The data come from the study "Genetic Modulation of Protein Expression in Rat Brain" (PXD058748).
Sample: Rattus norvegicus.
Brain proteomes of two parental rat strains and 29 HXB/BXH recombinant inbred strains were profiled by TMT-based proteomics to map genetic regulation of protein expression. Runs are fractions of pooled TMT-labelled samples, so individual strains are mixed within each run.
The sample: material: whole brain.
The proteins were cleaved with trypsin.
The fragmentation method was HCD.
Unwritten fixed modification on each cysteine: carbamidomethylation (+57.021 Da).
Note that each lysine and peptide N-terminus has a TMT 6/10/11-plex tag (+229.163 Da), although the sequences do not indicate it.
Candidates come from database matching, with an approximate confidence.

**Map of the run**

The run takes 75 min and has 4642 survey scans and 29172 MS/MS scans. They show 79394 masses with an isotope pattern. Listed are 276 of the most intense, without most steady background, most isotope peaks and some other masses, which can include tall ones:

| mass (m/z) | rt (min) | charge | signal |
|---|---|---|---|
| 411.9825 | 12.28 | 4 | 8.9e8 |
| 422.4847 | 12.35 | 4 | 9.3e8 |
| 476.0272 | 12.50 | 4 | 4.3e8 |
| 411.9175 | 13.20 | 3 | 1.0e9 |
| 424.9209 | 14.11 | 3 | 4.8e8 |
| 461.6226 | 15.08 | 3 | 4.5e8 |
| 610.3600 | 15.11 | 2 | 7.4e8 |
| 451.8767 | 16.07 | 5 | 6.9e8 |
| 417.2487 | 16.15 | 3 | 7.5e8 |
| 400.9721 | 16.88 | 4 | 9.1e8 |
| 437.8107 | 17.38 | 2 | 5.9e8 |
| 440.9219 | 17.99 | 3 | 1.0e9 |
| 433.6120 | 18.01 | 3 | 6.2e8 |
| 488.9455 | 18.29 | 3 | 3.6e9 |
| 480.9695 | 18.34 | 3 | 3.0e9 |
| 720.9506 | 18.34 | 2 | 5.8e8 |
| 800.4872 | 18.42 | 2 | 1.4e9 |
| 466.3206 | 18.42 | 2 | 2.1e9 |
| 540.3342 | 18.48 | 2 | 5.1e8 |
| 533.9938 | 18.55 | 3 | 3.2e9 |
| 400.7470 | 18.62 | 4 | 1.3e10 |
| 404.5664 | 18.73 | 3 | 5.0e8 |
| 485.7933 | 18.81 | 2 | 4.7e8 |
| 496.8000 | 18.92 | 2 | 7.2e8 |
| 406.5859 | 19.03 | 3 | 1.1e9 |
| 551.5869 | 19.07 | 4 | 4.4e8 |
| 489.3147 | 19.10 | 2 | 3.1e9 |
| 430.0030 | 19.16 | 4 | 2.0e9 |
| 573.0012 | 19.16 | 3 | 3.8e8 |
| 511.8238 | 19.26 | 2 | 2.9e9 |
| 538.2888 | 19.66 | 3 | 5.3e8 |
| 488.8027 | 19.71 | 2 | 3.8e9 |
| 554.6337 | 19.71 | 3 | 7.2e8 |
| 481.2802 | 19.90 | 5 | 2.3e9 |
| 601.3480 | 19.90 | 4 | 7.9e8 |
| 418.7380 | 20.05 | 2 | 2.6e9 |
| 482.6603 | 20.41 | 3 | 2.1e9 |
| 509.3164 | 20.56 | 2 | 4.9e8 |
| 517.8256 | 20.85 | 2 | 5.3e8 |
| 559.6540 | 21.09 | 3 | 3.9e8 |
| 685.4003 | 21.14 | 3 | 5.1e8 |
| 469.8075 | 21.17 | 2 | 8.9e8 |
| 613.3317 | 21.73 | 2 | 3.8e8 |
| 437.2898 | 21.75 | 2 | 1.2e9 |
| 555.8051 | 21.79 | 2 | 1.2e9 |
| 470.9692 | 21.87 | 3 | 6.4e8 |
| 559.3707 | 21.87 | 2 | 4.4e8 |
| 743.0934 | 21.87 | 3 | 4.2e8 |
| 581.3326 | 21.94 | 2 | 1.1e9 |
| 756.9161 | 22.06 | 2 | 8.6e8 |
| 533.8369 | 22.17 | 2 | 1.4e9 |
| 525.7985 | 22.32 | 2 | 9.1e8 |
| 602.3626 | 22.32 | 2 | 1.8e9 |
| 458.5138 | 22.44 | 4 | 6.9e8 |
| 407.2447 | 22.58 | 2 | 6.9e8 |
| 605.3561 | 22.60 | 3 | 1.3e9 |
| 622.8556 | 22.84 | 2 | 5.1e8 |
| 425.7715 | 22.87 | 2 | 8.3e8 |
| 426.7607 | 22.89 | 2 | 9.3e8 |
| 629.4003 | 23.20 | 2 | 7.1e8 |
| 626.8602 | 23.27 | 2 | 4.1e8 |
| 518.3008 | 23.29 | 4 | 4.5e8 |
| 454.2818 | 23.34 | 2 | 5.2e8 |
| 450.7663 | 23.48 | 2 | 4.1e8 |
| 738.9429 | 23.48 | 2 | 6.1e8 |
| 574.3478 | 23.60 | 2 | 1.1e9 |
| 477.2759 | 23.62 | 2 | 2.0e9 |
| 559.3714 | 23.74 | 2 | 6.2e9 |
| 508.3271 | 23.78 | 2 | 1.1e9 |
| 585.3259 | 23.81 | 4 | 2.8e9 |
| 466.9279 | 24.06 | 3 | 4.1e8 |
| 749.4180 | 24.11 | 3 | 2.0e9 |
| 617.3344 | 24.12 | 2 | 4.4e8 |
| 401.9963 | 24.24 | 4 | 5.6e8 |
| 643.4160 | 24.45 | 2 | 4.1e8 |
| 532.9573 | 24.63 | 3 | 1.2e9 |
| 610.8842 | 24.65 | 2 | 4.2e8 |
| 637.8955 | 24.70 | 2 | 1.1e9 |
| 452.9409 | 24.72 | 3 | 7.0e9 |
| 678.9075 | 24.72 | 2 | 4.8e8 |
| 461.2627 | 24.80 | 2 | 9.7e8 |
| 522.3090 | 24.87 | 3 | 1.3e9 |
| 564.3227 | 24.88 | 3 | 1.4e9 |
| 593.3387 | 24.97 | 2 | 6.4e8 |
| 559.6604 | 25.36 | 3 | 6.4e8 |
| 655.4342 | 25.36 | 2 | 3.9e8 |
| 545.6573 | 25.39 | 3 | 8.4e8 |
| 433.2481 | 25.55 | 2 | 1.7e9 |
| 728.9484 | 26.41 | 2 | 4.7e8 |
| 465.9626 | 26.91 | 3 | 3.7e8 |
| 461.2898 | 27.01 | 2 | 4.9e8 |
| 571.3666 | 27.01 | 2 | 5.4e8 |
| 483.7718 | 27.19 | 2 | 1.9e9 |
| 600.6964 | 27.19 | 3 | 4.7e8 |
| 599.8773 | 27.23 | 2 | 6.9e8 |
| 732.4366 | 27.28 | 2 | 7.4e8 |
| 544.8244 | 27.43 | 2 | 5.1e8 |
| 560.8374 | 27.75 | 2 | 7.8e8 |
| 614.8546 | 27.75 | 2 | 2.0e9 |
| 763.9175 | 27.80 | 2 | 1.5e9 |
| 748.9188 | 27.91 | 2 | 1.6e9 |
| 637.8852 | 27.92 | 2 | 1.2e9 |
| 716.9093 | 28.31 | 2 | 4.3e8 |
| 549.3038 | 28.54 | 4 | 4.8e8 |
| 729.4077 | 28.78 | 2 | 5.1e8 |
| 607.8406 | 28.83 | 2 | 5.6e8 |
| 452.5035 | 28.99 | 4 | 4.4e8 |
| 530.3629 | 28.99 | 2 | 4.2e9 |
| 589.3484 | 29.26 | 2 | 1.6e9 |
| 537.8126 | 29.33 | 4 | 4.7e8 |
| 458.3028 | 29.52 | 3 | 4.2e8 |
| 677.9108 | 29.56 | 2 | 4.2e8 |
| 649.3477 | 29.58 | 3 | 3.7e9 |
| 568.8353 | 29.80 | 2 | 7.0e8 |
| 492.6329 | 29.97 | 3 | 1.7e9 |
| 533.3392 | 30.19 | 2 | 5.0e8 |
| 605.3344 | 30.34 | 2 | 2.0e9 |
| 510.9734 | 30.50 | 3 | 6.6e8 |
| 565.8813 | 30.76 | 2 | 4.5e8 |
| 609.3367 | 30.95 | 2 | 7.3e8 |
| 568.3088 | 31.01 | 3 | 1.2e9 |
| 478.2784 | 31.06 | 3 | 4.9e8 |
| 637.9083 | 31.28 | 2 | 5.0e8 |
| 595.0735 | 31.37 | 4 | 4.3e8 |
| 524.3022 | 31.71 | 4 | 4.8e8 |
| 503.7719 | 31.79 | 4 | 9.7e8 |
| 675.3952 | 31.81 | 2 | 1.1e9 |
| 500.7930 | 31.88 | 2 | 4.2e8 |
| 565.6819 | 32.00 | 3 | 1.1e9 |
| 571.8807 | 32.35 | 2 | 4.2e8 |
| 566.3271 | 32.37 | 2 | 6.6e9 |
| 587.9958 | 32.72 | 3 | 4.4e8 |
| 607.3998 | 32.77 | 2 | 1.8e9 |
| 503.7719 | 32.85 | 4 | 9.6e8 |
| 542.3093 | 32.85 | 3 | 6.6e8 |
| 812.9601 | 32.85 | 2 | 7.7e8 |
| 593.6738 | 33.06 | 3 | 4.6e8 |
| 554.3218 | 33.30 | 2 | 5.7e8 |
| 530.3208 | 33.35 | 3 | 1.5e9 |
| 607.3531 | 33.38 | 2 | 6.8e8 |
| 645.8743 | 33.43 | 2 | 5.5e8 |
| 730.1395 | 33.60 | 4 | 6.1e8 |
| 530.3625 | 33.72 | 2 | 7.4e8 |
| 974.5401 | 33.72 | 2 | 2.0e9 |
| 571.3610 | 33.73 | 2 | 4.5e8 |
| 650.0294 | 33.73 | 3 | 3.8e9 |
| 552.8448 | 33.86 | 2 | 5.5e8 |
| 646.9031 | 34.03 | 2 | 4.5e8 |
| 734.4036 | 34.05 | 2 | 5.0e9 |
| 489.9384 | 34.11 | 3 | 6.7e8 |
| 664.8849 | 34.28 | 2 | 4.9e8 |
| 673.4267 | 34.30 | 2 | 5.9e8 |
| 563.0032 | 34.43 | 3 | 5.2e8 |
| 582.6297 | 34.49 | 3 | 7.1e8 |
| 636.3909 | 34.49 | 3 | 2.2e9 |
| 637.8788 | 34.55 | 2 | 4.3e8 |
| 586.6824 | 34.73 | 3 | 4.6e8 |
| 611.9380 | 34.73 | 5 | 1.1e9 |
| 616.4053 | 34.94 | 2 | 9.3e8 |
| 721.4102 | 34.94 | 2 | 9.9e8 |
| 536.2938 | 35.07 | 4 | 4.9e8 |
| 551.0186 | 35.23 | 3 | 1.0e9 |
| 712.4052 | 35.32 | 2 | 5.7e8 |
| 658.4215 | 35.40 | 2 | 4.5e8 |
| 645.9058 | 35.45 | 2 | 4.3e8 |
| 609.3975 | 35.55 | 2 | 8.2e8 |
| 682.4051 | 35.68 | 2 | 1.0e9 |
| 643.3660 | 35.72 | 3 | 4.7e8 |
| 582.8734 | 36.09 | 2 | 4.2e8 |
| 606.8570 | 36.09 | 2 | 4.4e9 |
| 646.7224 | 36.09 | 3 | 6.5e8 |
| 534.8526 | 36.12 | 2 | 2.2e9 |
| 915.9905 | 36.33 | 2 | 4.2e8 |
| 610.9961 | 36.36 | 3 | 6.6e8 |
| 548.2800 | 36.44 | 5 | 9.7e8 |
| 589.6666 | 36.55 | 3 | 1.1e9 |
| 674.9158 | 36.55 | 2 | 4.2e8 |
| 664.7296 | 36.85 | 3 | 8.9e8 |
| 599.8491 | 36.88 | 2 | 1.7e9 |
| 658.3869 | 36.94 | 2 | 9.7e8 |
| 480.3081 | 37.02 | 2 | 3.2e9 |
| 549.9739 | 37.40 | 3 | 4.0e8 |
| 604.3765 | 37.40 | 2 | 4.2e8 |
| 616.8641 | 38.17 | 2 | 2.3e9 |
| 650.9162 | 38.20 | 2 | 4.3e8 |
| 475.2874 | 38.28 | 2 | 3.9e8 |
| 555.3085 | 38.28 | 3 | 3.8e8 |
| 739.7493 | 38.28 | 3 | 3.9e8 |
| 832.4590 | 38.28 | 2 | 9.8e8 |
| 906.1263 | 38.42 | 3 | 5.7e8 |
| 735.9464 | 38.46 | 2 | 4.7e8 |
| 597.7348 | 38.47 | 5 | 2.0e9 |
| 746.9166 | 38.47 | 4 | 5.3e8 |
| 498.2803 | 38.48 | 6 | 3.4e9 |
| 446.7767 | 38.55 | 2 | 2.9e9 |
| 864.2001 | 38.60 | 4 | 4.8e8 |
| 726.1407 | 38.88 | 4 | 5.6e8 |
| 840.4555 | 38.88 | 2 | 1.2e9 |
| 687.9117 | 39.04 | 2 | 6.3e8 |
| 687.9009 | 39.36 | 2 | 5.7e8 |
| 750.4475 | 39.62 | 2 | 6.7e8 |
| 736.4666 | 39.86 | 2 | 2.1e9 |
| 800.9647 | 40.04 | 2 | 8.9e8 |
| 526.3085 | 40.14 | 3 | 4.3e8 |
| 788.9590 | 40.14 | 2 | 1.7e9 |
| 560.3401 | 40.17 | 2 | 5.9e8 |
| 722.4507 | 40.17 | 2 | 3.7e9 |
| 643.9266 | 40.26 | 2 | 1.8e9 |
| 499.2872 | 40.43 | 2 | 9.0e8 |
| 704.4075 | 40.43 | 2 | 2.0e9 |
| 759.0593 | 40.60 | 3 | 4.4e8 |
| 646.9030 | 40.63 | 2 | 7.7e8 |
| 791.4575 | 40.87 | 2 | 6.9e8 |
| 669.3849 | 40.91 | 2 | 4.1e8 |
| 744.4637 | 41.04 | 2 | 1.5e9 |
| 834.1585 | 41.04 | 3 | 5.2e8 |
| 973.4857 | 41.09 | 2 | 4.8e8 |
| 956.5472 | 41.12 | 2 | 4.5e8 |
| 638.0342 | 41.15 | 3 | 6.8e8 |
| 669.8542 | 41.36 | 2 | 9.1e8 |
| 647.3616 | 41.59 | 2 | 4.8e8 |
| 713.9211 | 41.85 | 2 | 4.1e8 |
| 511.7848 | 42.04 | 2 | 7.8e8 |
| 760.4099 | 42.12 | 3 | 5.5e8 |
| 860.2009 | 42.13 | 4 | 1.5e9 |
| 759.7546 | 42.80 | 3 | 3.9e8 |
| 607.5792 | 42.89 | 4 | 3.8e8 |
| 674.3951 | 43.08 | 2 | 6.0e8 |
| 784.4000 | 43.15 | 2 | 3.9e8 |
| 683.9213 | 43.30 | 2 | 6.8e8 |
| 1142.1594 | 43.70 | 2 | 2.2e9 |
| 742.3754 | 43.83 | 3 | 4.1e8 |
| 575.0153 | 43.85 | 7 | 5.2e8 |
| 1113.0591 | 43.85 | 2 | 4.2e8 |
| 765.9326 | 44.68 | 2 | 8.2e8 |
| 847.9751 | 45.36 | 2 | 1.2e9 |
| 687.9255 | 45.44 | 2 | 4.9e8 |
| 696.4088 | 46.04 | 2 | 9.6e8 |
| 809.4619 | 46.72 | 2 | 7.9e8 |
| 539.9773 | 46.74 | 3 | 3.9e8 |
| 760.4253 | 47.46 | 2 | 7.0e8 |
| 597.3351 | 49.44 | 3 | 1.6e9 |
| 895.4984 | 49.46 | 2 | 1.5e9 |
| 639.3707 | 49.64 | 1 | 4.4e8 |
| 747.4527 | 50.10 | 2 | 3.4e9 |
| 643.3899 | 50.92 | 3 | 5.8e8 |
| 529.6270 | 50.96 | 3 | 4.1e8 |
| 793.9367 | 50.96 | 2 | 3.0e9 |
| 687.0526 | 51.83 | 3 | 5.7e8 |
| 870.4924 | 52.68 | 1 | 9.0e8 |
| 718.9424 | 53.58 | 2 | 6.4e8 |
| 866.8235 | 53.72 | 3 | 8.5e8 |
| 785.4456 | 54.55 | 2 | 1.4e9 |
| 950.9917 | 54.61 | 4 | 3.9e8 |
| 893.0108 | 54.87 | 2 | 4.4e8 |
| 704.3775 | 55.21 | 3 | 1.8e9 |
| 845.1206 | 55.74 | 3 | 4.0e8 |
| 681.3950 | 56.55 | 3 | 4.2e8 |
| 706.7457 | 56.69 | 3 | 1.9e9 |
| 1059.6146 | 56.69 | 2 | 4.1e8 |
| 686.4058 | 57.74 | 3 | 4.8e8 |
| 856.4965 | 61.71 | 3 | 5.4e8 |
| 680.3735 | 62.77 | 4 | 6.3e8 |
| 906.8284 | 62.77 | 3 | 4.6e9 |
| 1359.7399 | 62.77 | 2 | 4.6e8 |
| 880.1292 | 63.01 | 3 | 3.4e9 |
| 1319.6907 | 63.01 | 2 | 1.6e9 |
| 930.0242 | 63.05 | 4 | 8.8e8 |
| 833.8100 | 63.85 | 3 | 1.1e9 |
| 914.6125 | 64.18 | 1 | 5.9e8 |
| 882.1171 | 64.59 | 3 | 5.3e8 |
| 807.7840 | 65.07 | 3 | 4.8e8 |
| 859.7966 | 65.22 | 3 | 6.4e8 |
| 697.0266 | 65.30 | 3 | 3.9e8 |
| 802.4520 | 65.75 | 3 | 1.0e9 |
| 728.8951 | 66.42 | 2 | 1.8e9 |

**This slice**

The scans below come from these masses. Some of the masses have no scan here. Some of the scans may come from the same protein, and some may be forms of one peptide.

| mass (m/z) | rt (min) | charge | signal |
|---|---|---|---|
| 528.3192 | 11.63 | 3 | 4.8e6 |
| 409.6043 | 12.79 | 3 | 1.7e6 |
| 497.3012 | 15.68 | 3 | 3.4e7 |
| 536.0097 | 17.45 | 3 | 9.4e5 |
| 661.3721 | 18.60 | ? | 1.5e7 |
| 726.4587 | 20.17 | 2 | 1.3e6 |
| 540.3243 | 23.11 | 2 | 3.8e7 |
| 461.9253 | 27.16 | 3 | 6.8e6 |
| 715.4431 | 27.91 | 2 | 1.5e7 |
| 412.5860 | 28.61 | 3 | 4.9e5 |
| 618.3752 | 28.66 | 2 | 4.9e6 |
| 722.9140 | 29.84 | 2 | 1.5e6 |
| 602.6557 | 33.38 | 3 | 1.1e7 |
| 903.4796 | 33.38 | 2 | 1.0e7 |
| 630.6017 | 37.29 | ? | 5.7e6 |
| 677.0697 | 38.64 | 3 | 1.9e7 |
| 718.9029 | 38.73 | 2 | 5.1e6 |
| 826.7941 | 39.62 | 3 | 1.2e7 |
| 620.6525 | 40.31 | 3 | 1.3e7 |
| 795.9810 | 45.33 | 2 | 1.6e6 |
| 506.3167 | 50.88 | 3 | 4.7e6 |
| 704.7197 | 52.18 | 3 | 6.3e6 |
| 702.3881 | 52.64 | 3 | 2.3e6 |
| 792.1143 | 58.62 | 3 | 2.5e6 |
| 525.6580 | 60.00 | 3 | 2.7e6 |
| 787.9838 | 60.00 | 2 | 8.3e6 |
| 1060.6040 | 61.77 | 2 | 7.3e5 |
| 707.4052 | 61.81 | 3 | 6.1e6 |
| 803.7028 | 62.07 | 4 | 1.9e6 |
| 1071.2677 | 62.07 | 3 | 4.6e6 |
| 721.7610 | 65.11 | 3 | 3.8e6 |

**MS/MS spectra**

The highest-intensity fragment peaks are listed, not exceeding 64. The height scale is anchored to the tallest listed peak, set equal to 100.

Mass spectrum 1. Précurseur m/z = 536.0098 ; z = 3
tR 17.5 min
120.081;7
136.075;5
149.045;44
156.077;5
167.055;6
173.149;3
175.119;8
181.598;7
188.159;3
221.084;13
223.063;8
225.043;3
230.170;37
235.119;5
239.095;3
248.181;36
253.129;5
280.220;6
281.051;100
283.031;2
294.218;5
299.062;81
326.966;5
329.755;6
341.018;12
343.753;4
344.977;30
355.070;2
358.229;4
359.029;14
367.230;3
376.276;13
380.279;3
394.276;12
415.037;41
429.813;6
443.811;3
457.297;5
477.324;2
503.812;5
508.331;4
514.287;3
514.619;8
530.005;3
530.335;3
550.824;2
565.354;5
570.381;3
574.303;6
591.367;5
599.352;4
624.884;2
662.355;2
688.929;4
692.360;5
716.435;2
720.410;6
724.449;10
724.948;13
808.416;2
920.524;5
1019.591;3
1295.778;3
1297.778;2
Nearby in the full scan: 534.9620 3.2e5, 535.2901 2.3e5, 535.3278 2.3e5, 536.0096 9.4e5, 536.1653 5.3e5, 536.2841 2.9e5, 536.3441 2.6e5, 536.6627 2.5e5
Peak annotations: 376.276 y1 | 477.324 y2 | 591.367 y3 | 720.410 y4 | 920.524 y6 | 1019.591 y7 | 294.218 b1²⁺ | 343.753 b2²⁺ | 394.276 b3²⁺ | 443.811 b4²⁺ | 508.331 b5²⁺ | 565.354 b6²⁺ | 530.005 p-H2O³⁺ | 530.335 p-NH3³⁺ | 230.170 whole tag
Sequence: KVTVENTK - probable

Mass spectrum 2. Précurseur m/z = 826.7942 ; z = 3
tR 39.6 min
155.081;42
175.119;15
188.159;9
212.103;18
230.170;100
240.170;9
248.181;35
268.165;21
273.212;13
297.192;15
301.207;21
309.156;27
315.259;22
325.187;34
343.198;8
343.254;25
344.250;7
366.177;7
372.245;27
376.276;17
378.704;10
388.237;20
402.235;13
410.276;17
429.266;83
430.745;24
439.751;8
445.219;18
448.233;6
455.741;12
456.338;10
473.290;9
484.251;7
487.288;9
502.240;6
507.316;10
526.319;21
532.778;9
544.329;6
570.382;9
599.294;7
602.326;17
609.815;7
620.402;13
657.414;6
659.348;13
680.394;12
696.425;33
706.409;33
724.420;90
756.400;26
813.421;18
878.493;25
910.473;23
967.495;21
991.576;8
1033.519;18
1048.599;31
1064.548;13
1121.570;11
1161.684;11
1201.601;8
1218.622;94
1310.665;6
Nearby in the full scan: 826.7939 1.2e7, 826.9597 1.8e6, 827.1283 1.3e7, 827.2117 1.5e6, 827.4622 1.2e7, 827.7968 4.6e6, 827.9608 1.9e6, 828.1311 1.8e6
Peak annotations: 175.119 y1 | 602.326 y6 | 659.348 y7 | 756.400 y8 | 378.704 y8²⁺ | 813.421 y9 | 910.473 y10 | 455.741 y10²⁺ | 967.495 y11 | 484.251 y11²⁺ | 1064.548 y12 | 532.778 y12²⁺ | 1121.570 y13 | 1218.622 y14 | 609.815 y14²⁺ | 301.207 b1 | 372.245 b2 | 429.266 b3 | 526.319 b4 | 724.420 b6 | 878.493 b8 | 991.576 b9 | 1048.599 b10 | 1161.684 b11 | 1201.601 y14-NH3 | 706.409 b6-H2O | 273.212 a1 | 344.250 a2 | 696.425 a6 | 155.081 int. GP | 212.103 int. GPG | 268.165 int. PGL | 309.156 int. PGPG | 325.187 int. PGLG | 230.170 whole tag
Sequence: AAGPPTPGLGLVPGPGPGPGPGSVSR - secure

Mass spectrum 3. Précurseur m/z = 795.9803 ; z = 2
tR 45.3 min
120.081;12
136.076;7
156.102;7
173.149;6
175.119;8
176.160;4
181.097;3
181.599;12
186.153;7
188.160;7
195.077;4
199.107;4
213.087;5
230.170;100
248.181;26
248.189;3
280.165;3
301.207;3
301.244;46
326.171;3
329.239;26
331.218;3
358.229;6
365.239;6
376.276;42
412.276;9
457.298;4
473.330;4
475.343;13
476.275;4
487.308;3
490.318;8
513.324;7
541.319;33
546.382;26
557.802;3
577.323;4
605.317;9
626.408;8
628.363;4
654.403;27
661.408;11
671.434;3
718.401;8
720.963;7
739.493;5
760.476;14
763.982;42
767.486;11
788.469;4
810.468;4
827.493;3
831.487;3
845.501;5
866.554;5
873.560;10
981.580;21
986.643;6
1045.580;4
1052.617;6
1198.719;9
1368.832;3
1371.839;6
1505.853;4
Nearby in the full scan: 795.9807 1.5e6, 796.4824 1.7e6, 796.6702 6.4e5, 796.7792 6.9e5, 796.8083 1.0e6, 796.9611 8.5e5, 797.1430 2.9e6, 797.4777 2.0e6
Peak annotations: 376.276 y1 | 475.343 y2 | 546.382 y3 | 661.408 y4 | 760.476 y5 | 873.560 y6 | 986.643 y7 | 329.239 b1 | 476.275 b2 | 605.317 b3 | 718.401 b4 | 831.487 b5 | 1045.580 b7 | 1198.719 y9-CH4SO | 412.276 b2-CH4SO | 541.319 b3-CH4SO | 654.403 b4-CH4SO | 767.486 b5-CH4SO | 866.554 b6-CH4SO | 981.580 b7-CH4SO | 1052.617 b8-CH4SO | 301.244 a1 | 577.323 a3 | 763.982 p-CH4SO²⁺ | 230.170 whole tag
Sequence: VM[+15.9949]EIIVDAVK - secure

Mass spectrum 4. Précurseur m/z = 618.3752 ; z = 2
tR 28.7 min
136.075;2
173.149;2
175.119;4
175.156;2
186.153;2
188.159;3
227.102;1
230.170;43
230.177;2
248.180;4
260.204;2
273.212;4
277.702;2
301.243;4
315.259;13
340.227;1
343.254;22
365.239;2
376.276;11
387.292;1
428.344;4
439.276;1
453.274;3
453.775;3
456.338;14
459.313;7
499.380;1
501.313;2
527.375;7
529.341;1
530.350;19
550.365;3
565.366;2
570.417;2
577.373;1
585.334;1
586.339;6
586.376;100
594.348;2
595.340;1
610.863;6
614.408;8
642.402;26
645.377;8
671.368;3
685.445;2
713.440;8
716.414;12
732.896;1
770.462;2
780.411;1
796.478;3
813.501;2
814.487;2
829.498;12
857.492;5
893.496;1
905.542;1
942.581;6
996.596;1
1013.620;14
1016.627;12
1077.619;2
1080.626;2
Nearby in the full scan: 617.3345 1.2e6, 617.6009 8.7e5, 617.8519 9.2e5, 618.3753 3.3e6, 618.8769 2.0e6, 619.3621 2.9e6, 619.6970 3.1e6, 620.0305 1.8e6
Peak annotations: 376.276 y1 | 594.348 y3 | 780.411 y5 | 893.496 y6 | 343.254 b1 | 456.338 b2 | 527.375 b3 | 642.402 b4 | 713.440 b5 | 459.313 y2-CH4SO | 530.350 y3-CH4SO | 645.377 y4-CH4SO | 716.414 y5-CH4SO | 829.498 y6-CH4SO | 796.478 b6-CH4SO | 315.259 a1 | 428.344 a2 | 499.380 a3 | 614.408 a4 | 685.445 a5 | 586.376 p-CH4SO²⁺ | 230.170 whole tag
Sequence: LLADAM[+15.9949]K - secure

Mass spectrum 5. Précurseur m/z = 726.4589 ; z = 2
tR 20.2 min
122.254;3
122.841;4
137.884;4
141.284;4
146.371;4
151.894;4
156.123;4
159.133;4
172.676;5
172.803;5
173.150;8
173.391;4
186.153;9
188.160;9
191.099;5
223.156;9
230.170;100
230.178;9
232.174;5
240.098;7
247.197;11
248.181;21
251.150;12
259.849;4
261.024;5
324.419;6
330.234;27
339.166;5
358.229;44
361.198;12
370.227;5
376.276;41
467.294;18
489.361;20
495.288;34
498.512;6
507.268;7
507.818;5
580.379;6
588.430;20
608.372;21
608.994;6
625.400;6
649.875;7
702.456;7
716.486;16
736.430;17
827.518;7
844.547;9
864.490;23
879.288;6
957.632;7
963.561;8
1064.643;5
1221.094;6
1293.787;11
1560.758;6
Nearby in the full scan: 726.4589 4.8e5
Peak annotations: 376.276 y1 | 489.361 y2 | 588.430 y3 | 716.486 y4 | 844.547 y5 | 957.632 y6 | 358.229 b1 | 495.288 b2 | 608.372 b3 | 736.430 b4 | 864.490 b5 | 963.561 b6 | 827.518 y5-NH3 | 330.234 a1 | 467.294 a2 | 580.379 a3 | 223.156 int. HL-CO | 251.150 int. HL | 507.268 int. HLQQ | 230.170 whole tag
Sequence: QHLQQVLK - secure

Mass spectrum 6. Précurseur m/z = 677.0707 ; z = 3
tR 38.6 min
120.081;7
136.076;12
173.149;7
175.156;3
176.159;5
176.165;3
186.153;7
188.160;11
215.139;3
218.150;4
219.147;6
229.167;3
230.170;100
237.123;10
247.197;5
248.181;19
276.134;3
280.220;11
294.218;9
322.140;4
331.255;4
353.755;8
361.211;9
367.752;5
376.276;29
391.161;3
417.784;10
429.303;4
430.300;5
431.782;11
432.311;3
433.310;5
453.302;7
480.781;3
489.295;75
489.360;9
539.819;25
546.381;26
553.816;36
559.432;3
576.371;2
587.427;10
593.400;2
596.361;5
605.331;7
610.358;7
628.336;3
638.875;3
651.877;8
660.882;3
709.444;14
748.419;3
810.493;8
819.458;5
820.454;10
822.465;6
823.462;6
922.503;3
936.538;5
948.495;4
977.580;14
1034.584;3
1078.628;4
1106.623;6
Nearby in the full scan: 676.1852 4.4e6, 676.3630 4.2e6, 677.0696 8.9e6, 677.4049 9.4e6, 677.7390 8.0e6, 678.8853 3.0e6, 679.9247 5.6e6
Peak annotations: 376.276 y1 | 489.360 y2 | 546.381 y3 | 709.444 y4 | 810.493 y5 | 587.427 b1 | 294.218 b1²⁺ | 367.752 b2²⁺ | 431.782 b3²⁺ | 977.580 b4 | 489.295 b4²⁺ | 1106.623 b5 | 553.816 b5²⁺ | 610.358 b6²⁺ | 660.882 b7²⁺ | 480.781 b4-NH3²⁺ | 651.877 b7-H2O²⁺ | 559.432 a1 | 1078.628 a5 | 215.139 int. IT | 276.134 int. FQ | 322.140 int. TYG | 391.161 int. FQD | 120.081 Imm-F | 136.076 Imm-Y | 230.170 whole tag
Sequence: KFQDEITYGLK - secure

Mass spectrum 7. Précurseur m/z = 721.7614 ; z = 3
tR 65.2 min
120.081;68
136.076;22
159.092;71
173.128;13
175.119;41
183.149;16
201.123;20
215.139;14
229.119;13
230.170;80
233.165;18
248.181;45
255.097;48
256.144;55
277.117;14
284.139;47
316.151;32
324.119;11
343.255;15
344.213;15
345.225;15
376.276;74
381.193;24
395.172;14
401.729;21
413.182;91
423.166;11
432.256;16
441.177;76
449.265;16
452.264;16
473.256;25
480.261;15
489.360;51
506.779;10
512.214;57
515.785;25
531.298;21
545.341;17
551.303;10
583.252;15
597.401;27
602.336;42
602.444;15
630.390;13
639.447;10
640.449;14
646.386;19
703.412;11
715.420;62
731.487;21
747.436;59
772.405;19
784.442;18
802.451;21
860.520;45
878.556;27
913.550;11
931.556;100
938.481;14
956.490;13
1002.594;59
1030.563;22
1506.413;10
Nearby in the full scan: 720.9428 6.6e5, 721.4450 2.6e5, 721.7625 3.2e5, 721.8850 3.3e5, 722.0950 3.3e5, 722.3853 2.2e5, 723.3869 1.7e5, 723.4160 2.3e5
Peak annotations: 376.276 y1 | 489.360 y2 | 602.444 y3 | 731.487 y4 | 878.556 y5 | 531.298 b3 | 602.336 b4 | 715.420 b5 | 802.451 b6 | 1030.563 b8 | 784.442 b6-H2O | 316.151 int. SLD | 120.081 Imm-F | 230.170 whole tag
Sequence: TAEALSLDAALFELIK - secure

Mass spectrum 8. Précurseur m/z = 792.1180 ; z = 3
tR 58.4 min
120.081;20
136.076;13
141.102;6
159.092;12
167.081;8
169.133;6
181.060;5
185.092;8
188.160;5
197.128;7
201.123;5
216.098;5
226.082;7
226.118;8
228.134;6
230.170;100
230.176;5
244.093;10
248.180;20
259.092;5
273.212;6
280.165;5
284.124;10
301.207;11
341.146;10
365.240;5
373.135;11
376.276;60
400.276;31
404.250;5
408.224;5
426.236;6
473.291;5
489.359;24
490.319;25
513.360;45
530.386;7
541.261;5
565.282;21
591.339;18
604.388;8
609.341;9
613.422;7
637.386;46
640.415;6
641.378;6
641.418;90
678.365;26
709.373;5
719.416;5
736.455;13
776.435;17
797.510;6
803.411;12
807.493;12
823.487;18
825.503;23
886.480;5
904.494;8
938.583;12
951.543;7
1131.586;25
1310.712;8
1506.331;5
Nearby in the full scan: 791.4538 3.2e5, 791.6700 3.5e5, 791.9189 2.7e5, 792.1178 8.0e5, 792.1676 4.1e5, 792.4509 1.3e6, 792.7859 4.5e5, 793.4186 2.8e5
Peak annotations: 376.276 y1 | 490.319 y2 | 637.386 y3 | 736.455 y4 | 823.487 y5 | 951.543 y6 | 301.207 b1 | 400.276 b2 | 513.360 b3 | 641.418 b4 | 825.503 b6 | 938.583 b7 | 1310.712 b10 | 473.291 y2-NH3 | 807.493 b6-H2O | 273.212 a1 | 613.422 a4 | 797.510 a6 | 167.081 int. PS-H2O | 185.092 int. PS | 201.123 int. SI | 216.098 int. QS | 226.082 int. NE-H2O | 226.118 int. QP | 228.134 int. IN | 244.093 int. NE | 259.092 int. EE | 373.135 int. NEE | 426.236 int. LQPS | 541.261 int. PSINE | 120.081 Imm-F | 230.170 whole tag
Sequence: AVLQPSINEEIQSVFNK - secure

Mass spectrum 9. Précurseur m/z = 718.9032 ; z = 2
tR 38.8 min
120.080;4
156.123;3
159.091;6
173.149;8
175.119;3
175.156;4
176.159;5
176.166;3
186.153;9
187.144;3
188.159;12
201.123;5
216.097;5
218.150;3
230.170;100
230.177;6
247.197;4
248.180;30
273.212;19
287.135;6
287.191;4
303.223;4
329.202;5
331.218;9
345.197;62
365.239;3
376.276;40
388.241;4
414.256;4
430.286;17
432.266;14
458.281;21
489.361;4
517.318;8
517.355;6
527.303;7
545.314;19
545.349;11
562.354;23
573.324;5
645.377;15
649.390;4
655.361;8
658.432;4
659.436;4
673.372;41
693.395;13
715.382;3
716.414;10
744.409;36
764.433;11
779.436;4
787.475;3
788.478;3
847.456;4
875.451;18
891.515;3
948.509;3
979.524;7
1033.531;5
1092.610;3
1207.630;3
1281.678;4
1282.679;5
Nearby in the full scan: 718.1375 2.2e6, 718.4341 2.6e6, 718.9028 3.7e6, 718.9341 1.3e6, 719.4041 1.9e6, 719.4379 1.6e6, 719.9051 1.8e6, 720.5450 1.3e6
Peak annotations: 376.276 y1 | 562.354 y2 | 693.395 y3 | 764.433 y4 | 979.524 y6 | 1092.610 y7 | 345.197 b1 | 458.281 b2 | 545.314 b3 | 673.372 b4 | 744.409 b5 | 875.451 b6 | 527.303 b3-H2O | 655.361 b4-H2O | 430.286 a2 | 517.318 a3 | 645.377 a4 | 716.414 a5 | 847.456 a6 | 201.123 int. LS | 216.097 int. SQ | 287.135 int. SQA | 159.091 Imm-W | 230.170 whole tag
Sequence: DLSQAMWK - secure

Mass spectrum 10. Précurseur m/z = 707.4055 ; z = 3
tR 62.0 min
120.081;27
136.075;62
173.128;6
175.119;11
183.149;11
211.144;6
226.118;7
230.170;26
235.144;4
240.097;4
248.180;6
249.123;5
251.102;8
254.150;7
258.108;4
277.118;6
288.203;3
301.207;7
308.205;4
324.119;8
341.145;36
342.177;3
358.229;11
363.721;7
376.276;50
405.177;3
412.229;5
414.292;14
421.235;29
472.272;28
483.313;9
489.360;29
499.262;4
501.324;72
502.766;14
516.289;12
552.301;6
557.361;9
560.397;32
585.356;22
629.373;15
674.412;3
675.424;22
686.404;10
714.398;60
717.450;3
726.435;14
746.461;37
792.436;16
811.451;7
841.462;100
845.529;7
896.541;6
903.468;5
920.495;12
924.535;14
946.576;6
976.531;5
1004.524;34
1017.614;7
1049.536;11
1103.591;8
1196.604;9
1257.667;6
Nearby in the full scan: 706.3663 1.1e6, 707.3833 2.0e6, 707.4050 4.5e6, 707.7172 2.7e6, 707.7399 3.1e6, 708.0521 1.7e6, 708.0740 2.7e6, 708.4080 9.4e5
Peak annotations: 376.276 y1 | 489.360 y2 | 560.397 y3 | 675.424 y4 | 746.461 y5 | 845.529 y6 | 946.576 y7 | 1017.614 y8 | 301.207 b1 | 414.292 b2 | 501.324 b3 | 726.435 b5 | 841.462 b6 | 1004.524 b7 | 1103.591 b8 | 483.313 b3-H2O | 1257.667 b10-H2O | 976.531 a7 | 226.118 int. PQ | 258.108 int. ADA | 341.145 int. PQD | 136.075 Imm-Y | 230.170 whole tag
Sequence: ALSPQDYVATVADALK - secure

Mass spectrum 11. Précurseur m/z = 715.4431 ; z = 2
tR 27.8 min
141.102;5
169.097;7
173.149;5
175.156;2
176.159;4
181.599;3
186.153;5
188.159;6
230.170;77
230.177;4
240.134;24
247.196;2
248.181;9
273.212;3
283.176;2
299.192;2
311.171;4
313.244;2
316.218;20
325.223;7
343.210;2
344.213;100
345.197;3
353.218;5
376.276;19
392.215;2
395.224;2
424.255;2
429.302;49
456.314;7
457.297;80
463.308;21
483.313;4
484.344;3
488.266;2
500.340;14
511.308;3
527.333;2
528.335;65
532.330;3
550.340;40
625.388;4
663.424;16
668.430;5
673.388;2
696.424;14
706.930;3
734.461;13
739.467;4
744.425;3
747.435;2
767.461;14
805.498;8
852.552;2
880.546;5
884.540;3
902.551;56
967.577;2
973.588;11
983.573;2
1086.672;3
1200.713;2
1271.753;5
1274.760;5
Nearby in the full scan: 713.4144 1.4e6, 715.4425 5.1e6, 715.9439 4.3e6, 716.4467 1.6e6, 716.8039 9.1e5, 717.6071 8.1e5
Peak annotations: 376.276 y1 | 463.308 y2 | 550.340 y3 | 663.424 y4 | 734.461 y5 | 805.498 y6 | 902.551 y7 | 973.588 y8 | 1086.672 y9 | 344.213 b1 | 457.297 b2 | 528.335 b3 | 625.388 b4 | 696.424 b5 | 767.461 b6 | 880.546 b7 | 967.577 b8 | 532.330 y3-H2O | 884.540 y7-H2O | 511.308 b3-NH3 | 316.218 a1 | 429.302 a2 | 500.340 a3 | 668.430 a5 | 739.467 a6 | 852.552 a7 | 706.930 p-NH3²⁺ | 141.102 int. AP-CO | 169.097 int. AP | 240.134 int. APA | 311.171 int. APAA | 353.218 int. LAPA | 230.170 whole tag
Sequence: NLAPAAISSK - secure

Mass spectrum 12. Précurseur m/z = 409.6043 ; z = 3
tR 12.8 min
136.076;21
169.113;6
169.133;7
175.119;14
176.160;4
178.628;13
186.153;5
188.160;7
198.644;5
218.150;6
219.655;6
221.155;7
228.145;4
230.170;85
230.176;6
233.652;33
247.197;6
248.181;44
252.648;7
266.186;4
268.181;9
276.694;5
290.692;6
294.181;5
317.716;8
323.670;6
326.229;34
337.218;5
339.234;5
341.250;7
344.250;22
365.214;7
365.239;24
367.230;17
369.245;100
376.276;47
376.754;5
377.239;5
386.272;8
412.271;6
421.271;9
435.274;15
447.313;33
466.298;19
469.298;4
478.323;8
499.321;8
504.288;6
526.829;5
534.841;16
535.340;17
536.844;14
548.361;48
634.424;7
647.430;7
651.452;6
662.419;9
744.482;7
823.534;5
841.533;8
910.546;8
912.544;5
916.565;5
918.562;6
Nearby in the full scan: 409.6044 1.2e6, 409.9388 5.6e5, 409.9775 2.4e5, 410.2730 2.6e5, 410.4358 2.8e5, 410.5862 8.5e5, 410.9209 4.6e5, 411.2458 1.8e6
Peak annotations: 376.276 y1 | 447.313 y2 | 548.361 y3 | 647.430 y4 | 744.482 y5 | 841.533 y6 | 421.271 y6²⁺ | 386.272 b1 | 290.692 b3²⁺ | 466.298 b2-NH3 | 233.652 b2-NH3²⁺ | 662.419 b4-NH3 | 294.181 int. PPV | 230.170 whole tag
Sequence: RPPVTAK - secure

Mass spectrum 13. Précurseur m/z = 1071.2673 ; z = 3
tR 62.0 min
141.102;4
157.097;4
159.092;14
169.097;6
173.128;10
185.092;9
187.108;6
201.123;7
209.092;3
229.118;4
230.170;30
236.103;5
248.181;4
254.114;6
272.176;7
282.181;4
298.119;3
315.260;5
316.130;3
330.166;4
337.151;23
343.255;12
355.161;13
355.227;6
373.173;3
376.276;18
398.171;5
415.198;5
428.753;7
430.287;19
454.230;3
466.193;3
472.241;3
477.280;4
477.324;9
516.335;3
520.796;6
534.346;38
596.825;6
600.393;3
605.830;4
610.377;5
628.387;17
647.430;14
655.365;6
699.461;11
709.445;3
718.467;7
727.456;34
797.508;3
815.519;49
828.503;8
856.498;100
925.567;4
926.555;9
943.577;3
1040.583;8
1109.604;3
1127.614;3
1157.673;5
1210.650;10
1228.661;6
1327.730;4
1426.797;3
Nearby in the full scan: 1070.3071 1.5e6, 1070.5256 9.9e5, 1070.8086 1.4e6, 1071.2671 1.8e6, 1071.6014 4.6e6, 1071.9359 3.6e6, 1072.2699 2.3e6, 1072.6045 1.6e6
Peak annotations: 376.276 y1 | 477.324 y2 | 534.346 y3 | 647.430 y4 | 718.467 y5 | 815.519 y6 | 943.577 y7 | 1157.673 y9 | 343.255 b1 | 430.287 b2 | 628.387 b4 | 727.456 b5 | 856.498 b6 | 1040.583 b8 | 1127.614 b9 | 1228.661 b10 | 1327.730 b11 | 1426.797 b12 | 516.335 y3-H2O | 797.508 y6-H2O | 925.567 y7-H2O | 926.555 y7-NH3 | 610.377 b4-H2O | 709.445 b5-H2O | 1109.604 b9-H2O | 1210.650 b10-H2O | 315.260 a1 | 600.393 a4 | 699.461 a5 | 828.503 a6 | 141.102 int. PA-CO | 157.097 int. SP-CO | 169.097 int. PA | 173.128 int. TV-CO | 185.092 int. SP | 187.108 int. VS | 201.123 int. TV | 229.118 int. VE | 282.181 int. PAI | 298.119 int. EW-H2O | 316.130 int. EW | 330.166 int. TVE | 373.173 int. PSST | 415.198 int. WID | 472.241 int. PSSTV | 159.092 Imm-W | 230.170 whole tag
Sequence: LSPTVEPSSTVVSLEWIDVQPAIGTK - secure

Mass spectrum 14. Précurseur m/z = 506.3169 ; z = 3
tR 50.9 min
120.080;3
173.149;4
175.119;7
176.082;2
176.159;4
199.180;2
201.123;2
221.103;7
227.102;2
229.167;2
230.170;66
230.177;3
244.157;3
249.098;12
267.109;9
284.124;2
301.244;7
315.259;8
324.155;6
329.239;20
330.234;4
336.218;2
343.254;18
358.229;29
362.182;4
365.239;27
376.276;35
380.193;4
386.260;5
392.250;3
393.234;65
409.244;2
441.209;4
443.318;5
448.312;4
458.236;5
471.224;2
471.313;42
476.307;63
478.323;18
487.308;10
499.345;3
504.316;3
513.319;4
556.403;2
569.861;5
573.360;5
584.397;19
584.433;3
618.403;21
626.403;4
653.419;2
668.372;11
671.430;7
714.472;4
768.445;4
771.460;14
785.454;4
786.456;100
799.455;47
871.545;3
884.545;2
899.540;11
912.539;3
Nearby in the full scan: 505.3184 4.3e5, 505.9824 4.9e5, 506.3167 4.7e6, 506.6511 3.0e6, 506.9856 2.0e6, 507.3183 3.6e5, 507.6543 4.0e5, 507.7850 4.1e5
Peak annotations: 376.276 y1 | 618.403 y3 | 358.229 b1 | 471.313 b2 | 584.397 b3 | 671.430 b4 | 786.456 b5 | 899.540 b6 | 487.308 y2-H2O | 244.157 y2-H2O²⁺ | 653.419 b4-H2O | 768.445 b5-H2O | 330.234 a1 | 443.318 a2 | 556.403 a3 | 871.545 a6 | 230.170 whole tag
Sequence: QLLSDLIEK - secure

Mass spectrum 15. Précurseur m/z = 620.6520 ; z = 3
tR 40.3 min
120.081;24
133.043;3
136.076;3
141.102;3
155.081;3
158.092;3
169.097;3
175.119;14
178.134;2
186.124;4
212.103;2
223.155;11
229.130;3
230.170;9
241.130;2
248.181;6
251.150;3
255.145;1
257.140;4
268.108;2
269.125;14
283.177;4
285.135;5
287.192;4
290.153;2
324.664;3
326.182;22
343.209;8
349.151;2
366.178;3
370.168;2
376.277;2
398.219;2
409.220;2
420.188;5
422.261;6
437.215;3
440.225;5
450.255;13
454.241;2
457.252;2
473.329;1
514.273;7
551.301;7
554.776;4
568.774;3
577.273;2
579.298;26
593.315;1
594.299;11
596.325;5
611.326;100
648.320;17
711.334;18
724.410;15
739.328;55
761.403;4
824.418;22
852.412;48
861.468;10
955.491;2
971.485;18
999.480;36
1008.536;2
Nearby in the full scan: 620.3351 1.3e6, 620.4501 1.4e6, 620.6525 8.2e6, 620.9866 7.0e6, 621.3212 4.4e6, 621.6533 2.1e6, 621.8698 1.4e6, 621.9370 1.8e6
Peak annotations: 175.119 y1 | 343.209 y3 | 457.252 y4 | 229.130 y4²⁺ | 514.273 y5 | 611.326 y6 | 724.410 y7 | 861.468 y8 | 1008.536 y9 | 287.192 b1 | 450.255 b2 | 579.298 b3 | 739.328 b4 | 852.412 b5 | 999.480 b6 | 568.774 b7²⁺ | 158.092 y1-NH3 | 326.182 y3-NH3 | 440.225 y4-NH3 | 594.299 y6-NH3 | 422.261 a2 | 551.301 a3 | 711.334 a4 | 824.418 a5 | 971.485 a6 | 141.102 int. PA-CO | 155.081 int. PG | 169.097 int. PA | 212.103 int. NP | 223.155 int. HI-CO | 251.150 int. HI | 257.140 int. FH-CO | 269.125 int. PGN | 285.135 int. FH | 366.178 int. PGNP | 398.219 int. LFH | 437.215 int. PGNPA | 120.081 Imm-F | 133.043 Imm-C(cam) | 136.076 Imm-Y | 230.170 whole tag
Sequence: GYECLFHIPGNPAR - secure

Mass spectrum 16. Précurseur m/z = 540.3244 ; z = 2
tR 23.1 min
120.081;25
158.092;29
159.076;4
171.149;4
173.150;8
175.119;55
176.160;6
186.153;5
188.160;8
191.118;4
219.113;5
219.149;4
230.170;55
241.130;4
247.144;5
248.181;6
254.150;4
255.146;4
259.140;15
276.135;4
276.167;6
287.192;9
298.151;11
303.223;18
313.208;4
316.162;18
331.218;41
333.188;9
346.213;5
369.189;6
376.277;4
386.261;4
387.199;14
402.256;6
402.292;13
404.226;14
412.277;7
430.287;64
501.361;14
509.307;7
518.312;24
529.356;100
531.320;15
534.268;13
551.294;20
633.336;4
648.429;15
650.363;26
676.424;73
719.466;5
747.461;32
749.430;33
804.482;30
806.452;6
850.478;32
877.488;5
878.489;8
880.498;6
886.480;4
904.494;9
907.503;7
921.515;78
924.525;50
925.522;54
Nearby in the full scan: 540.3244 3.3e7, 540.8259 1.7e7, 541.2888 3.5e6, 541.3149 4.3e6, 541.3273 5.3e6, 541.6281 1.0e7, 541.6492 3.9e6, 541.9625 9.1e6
Peak annotations: 175.119 y1 | 276.167 y2 | 333.188 y3 | 404.226 y4 | 551.294 y5 | 650.363 y6 | 749.430 y7 | 331.218 b1 | 430.287 b2 | 529.356 b3 | 676.424 b4 | 747.461 b5 | 804.482 b6 | 158.092 y1-NH3 | 259.140 y2-NH3 | 316.162 y3-NH3 | 387.199 y4-NH3 | 534.268 y5-NH3 | 633.336 y6-NH3 | 412.277 b2-H2O | 303.223 a1 | 402.292 a2 | 501.361 a3 | 648.429 a4 | 719.466 a5 | 531.320 p-H2O²⁺ | 159.076 int. GT | 191.118 int. FA-CO | 219.113 int. FA | 219.149 int. VF-CO | 247.144 int. VF | 276.135 int. FAG | 346.213 int. VVF | 120.081 Imm-F | 230.170 whole tag
Sequence: TVVFAGTR - secure

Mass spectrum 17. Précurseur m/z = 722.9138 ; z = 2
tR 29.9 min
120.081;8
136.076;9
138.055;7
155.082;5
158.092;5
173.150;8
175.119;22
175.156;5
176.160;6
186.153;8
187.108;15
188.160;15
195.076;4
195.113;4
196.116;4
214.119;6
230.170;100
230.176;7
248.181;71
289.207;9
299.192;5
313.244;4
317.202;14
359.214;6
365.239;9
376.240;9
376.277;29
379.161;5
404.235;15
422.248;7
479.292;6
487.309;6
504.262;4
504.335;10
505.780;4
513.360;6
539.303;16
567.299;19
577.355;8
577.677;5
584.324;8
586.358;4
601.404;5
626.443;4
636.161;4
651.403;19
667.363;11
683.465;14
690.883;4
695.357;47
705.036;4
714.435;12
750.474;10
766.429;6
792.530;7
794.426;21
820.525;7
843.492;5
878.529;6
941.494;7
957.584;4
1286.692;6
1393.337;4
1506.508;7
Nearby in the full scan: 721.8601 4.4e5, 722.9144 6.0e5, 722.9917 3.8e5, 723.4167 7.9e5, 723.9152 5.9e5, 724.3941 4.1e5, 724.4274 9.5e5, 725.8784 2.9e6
Peak annotations: 376.277 y1 | 504.335 y2 | 651.403 y3 | 750.474 y4 | 878.529 y5 | 317.202 b1 | 404.235 b2 | 567.299 b3 | 695.357 b4 | 794.426 b5 | 941.494 b6 | 487.309 y2-NH3 | 289.207 a1 | 376.240 a2 | 539.303 a3 | 667.363 a4 | 766.429 a5 | 379.161 int. SYQ | 120.081 Imm-F | 136.076 Imm-Y | 230.170 whole tag
Sequence: SSYQVFQK - secure

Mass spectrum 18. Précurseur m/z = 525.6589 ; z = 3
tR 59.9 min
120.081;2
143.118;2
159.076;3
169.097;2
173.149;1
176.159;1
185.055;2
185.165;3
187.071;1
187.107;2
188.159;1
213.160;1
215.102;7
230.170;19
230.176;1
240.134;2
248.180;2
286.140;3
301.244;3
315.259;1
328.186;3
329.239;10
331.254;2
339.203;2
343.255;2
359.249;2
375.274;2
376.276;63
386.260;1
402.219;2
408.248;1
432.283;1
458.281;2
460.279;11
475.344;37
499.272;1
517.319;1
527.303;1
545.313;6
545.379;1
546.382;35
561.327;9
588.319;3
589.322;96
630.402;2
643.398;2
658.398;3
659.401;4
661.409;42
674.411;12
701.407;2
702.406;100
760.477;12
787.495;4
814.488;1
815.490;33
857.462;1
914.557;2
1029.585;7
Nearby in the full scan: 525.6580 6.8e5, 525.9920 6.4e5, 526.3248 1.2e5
Against scan 3, the neutral mass is about 15.99 Da lighter. The peaks in common include that scan's b1, y1, y2, y3, y4 and y5. Shifted by that mass: that scan's b2 to 460.279, b3 to 589.322, b4 to 702.406, b5 to 815.490, b7 to 1029.585.
Peak annotations: 376.276 y1 | 475.344 y2 | 546.382 y3 | 661.409 y4 | 760.477 y5 | 329.239 b1 | 460.279 b2 | 589.322 b3 | 702.406 b4 | 815.490 b5 | 914.557 b6 | 1029.585 b7 | 359.249 y1-NH3 | 643.398 y4-H2O | 301.244 a1 | 432.283 a2 | 561.327 a3 | 674.411 a4 | 787.495 a5 | 159.076 int. DA-CO | 185.165 int. IV-CO | 187.071 int. DA | 187.107 int. VD-CO | 213.160 int. IV | 215.102 int. VD | 286.140 int. VDA | 328.186 int. IVD | 230.170 whole tag
Sequence: VMEIIVDAVK - secure

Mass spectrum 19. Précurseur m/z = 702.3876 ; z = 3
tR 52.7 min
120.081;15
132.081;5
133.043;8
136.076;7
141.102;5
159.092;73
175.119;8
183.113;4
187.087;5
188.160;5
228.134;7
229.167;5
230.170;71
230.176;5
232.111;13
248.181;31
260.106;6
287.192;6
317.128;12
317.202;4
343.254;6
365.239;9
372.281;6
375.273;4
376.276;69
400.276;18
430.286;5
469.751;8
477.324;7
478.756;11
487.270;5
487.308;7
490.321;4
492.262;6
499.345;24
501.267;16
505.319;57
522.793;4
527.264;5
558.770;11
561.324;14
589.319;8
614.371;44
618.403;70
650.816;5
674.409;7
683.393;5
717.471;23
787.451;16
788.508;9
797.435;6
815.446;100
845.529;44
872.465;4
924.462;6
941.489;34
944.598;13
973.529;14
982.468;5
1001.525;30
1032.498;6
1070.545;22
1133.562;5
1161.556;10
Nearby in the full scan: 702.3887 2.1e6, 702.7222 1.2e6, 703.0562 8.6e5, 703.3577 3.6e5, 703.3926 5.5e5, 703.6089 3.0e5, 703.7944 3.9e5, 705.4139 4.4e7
Peak annotations: 376.276 y1 | 505.319 y2 | 618.403 y3 | 717.471 y4 | 788.508 y5 | 845.529 y6 | 944.598 y7 | 287.192 b1 | 400.276 b2 | 499.345 b3 | 614.371 b4 | 815.446 b6 | 1001.525 b7 | 1161.556 b8 | 487.308 y2-H2O | 683.393 b5-H2O | 797.435 b6-H2O | 372.281 a2 | 787.451 a6 | 973.529 a7 | 1133.562 a8 | 228.134 int. VGA | 232.111 int. CV-CO | 260.106 int. CV | 317.128 int. CVG | 133.043 Imm-C(cam) | 159.092 Imm-W | 230.170 whole tag
Sequence: GLVDSNWCVGAVLEK - secure

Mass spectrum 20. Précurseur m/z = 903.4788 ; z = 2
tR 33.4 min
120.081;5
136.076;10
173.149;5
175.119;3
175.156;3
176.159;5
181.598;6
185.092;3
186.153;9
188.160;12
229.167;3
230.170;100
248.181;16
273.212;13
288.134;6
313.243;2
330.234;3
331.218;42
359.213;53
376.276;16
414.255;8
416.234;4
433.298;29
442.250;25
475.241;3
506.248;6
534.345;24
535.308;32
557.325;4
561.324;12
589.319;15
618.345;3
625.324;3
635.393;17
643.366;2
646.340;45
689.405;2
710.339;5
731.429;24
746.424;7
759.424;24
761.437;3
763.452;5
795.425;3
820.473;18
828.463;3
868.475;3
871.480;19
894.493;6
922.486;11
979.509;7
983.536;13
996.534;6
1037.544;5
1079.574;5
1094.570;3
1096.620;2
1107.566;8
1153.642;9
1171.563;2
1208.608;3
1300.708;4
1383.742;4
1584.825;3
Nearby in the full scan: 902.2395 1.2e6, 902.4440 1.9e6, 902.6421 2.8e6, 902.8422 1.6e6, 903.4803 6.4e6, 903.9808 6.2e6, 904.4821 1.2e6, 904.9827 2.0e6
Peak annotations: 376.276 y1 | 433.298 y2 | 534.345 y3 | 635.393 y4 | 763.452 y5 | 820.473 y6 | 983.536 y7 | 1096.620 y8 | 1153.642 y9 | 1300.708 y10 | 359.213 b1 | 506.248 b2 | 710.339 b4 | 1171.563 b8 | 746.424 y5-NH3 | 1383.742 y11-CH4SO | 442.250 b2-CH4SO | 589.319 b3-CH4SO | 646.340 b4-CH4SO | 759.424 b5-CH4SO | 922.486 b6-CH4SO | 979.509 b7-CH4SO | 1107.566 b8-CH4SO | 1208.608 b9-CH4SO | 331.218 a1 | 625.324 a3 | 871.480 p-CH4SO²⁺ | 120.081 Imm-F | 136.076 Imm-Y | 230.170 whole tag
Sequence: EM[+15.9949]FGLYGQTTGK - secure

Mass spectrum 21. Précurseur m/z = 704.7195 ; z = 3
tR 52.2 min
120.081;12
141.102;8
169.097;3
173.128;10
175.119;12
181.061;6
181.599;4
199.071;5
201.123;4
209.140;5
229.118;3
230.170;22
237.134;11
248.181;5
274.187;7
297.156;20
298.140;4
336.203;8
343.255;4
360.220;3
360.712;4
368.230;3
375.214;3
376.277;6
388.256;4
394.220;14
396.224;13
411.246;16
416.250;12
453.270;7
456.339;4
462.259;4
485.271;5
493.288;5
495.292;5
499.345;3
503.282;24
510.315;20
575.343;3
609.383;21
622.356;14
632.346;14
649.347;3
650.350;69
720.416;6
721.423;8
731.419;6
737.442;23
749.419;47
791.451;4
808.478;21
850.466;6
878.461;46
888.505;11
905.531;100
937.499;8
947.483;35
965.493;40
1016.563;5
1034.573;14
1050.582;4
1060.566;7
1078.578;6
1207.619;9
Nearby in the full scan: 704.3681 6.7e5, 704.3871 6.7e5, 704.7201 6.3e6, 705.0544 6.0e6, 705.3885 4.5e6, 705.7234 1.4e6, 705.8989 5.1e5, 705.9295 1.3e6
Peak annotations: 175.119 y1 | 274.187 y2 | 411.246 y3 | 510.315 y4 | 609.383 y5 | 737.442 y6 | 808.478 y7 | 905.531 y8 | 453.270 y8²⁺ | 1034.573 y9 | 416.250 b1 | 503.282 b2 | 650.350 b3 | 749.419 b4 | 878.461 b5 | 965.493 b6 | 1078.578 b7 | 1207.619 b8 | 394.220 y3-NH3 | 493.288 y4-NH3 | 720.416 y6-NH3 | 360.712 y6-NH3²⁺ | 791.451 y7-NH3 | 888.505 y8-NH3 | 1016.563 y9-H2O | 485.271 b2-H2O | 947.483 b6-H2O | 1060.566 b7-H2O | 388.256 a1 | 622.356 a3 | 721.423 a4 | 850.466 a5 | 937.499 a6 | 1050.582 a7 | 141.102 int. PA-CO | 169.097 int. PA | 173.128 int. SL-CO | 201.123 int. SL | 209.140 int. VH-CO | 229.118 int. VE | 237.134 int. VH | 297.156 int. PAQ | 298.140 int. EPA | 336.203 int. VVH | 396.224 int. PAQV | 495.292 int. PAQVV | 120.081 Imm-F | 230.170 whole tag
Sequence: WSFVESLEPAQVVHVR - secure

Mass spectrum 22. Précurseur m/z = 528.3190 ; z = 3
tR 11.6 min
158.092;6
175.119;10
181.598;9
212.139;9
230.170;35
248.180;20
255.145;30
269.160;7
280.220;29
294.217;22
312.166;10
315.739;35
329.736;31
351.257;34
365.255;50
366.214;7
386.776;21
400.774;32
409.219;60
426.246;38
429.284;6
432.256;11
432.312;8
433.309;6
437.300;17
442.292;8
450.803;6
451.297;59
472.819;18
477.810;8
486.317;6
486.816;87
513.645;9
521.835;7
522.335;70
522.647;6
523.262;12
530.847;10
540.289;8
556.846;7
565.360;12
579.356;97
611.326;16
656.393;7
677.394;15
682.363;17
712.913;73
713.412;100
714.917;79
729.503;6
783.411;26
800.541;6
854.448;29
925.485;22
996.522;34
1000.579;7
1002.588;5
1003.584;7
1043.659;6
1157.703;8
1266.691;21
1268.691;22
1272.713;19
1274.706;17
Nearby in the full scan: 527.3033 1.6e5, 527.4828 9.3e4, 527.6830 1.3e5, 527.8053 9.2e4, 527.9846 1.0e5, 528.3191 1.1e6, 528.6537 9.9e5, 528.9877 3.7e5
Peak annotations: 175.119 y1 | 426.246 y4 | 540.289 y5 | 611.326 y6 | 682.363 y7 | 783.411 y8 | 854.448 y9 | 925.485 y10 | 996.522 y11 | 294.217 b1²⁺ | 329.736 b2²⁺ | 729.503 b3 | 365.255 b3²⁺ | 800.541 b4 | 400.774 b4²⁺ | 451.297 b5²⁺ | 486.816 b6²⁺ | 1043.659 b7 | 522.335 b7²⁺ | 1157.703 b8 | 579.356 b8²⁺ | 656.393 b10²⁺ | 158.092 y1-NH3 | 255.145 y2-NH3 | 312.166 y3-NH3 | 409.219 y4-NH3 | 523.262 y5-NH3 | 442.292 b5-H2O²⁺ | 477.810 b6-H2O²⁺ | 522.647 p-NH3³⁺ | 230.170 whole tag
Sequence: KAAATAANPGPR - secure

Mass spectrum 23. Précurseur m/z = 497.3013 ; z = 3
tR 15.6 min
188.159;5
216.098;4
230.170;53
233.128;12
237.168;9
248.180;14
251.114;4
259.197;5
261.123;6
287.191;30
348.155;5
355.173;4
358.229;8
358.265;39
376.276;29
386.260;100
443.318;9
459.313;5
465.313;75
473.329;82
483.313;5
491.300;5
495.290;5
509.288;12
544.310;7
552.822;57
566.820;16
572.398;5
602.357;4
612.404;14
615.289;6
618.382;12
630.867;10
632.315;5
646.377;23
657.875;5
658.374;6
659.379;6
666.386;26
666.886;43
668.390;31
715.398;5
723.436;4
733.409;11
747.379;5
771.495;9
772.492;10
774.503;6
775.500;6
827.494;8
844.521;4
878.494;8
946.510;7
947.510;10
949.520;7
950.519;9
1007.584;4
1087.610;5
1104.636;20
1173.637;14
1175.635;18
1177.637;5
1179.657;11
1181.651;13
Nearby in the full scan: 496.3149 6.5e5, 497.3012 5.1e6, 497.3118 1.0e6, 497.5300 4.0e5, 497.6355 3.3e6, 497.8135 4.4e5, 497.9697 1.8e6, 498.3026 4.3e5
Peak annotations: 376.276 y1 | 473.329 y2 | 237.168 y2²⁺ | 844.521 y5 | 1007.584 y6 | 1104.636 y7 | 552.822 y7²⁺ | 602.357 y8²⁺ | 287.191 b1 | 386.260 b2 | 483.313 b3 | 646.377 b4 | 733.409 b5 | 509.288 b7²⁺ | 612.404 y3-NH3 | 827.494 y5-NH3 | 495.290 y6-H2O²⁺ | 1087.610 y7-NH3 | 544.310 y7-NH3²⁺ | 715.398 b5-H2O | 259.197 a1 | 358.265 a2 | 618.382 a4 | 491.300 p-H2O³⁺ | 216.098 int. SQ | 233.128 int. PY-CO | 261.123 int. PY | 348.155 int. PYS | 632.315 int. PYSQR | 230.170 whole tag
Sequence: GVPYSQRPK - secure

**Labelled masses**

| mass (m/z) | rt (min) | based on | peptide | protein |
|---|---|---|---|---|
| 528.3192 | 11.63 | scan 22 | KAAATAANPGPR | Cep170b |
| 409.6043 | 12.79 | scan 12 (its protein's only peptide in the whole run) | RPPVTAK | Ift88 (rests on one peptide) |
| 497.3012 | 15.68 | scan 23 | GVPYSQRPK | Plxna1 |
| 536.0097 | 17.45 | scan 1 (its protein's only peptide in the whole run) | KVTVENTK | Zc3h13 (rests on one peptide) |
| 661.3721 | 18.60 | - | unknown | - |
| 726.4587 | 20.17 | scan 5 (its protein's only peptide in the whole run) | QHLQQVLK | Phospho1 (rests on one peptide) |
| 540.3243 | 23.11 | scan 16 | TVVFAGTR | Plxna1 |
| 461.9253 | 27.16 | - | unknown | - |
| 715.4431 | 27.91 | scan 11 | NLAPAAISSK | Bsn |
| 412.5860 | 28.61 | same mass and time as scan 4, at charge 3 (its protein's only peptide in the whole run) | LLADAM[+15.9949]K | Ace (rests on one peptide) |
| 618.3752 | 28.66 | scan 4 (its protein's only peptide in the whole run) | LLADAM[+15.9949]K | Ace (rests on one peptide) |
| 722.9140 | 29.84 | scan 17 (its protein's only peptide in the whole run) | SSYQVFQK | Med27 (rests on one peptide) |
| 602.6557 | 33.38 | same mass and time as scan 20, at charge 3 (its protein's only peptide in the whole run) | EM[+15.9949]FGLYGQTTGK | Sar1b (rests on one peptide) |
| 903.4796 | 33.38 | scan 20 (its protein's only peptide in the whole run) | EM[+15.9949]FGLYGQTTGK | Sar1b (rests on one peptide) |
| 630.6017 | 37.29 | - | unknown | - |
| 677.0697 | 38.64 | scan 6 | KFQDEITYGLK | Bsn |
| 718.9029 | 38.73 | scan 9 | DLSQAMWK | Myo1b |
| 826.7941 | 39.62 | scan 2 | AAGPPTPGLGLVPGPGPGPGPGSVSR | Bsn |
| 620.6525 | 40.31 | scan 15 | GYECLFHIPGNPAR | Plxna1 |
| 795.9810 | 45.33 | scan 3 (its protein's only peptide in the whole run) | VM[+15.9949]EIIVDAVK | Rrm2b (rests on one peptide) |
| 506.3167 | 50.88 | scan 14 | QLLSDLIEK | Plxna1 |
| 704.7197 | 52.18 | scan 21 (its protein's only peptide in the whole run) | WSFVESLEPAQVVHVR | Mrpl45 (rests on one peptide) |
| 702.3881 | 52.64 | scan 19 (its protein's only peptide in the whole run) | GLVDSNWCVGAVLEK | Tomm40l (rests on one peptide) |
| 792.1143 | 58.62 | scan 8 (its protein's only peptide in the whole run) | AVLQPSINEEIQSVFNK | Dnttip1 (rests on one peptide) |
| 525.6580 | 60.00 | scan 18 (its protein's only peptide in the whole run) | VMEIIVDAVK | Rrm2b (rests on one peptide) |
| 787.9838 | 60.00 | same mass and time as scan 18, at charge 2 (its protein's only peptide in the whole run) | VMEIIVDAVK | Rrm2b (rests on one peptide) |
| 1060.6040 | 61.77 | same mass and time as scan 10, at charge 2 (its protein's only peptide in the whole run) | ALSPQDYVATVADALK | Slc12a9 (rests on one peptide) |
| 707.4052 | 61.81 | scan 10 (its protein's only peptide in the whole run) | ALSPQDYVATVADALK | Slc12a9 (rests on one peptide) |
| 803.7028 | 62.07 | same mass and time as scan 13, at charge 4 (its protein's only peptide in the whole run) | LSPTVEPSSTVVSLEWIDVQPAIGTK | Astn2 (rests on one peptide) |
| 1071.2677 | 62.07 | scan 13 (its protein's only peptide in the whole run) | LSPTVEPSSTVVSLEWIDVQPAIGTK | Astn2 (rests on one peptide) |
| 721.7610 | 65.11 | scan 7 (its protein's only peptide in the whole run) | TAEALSLDAALFELIK | Smg1 (rests on one peptide) |

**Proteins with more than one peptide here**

- Scans 2, 6 and 11: 3 peptides of Protein bassoon (Bsn, O88778). These scans cover residues 50-75, 3342-3351 and 3398-3408 of its 3938 residues.
- Scans 14, 15, 16 and 23: 4 peptides of Plexin-A1 (Plxna1, A0A8I6AGW9). These scans cover residues 545-552, 840-853, 1509-1517 and 1641-1649 of its 1995 residues.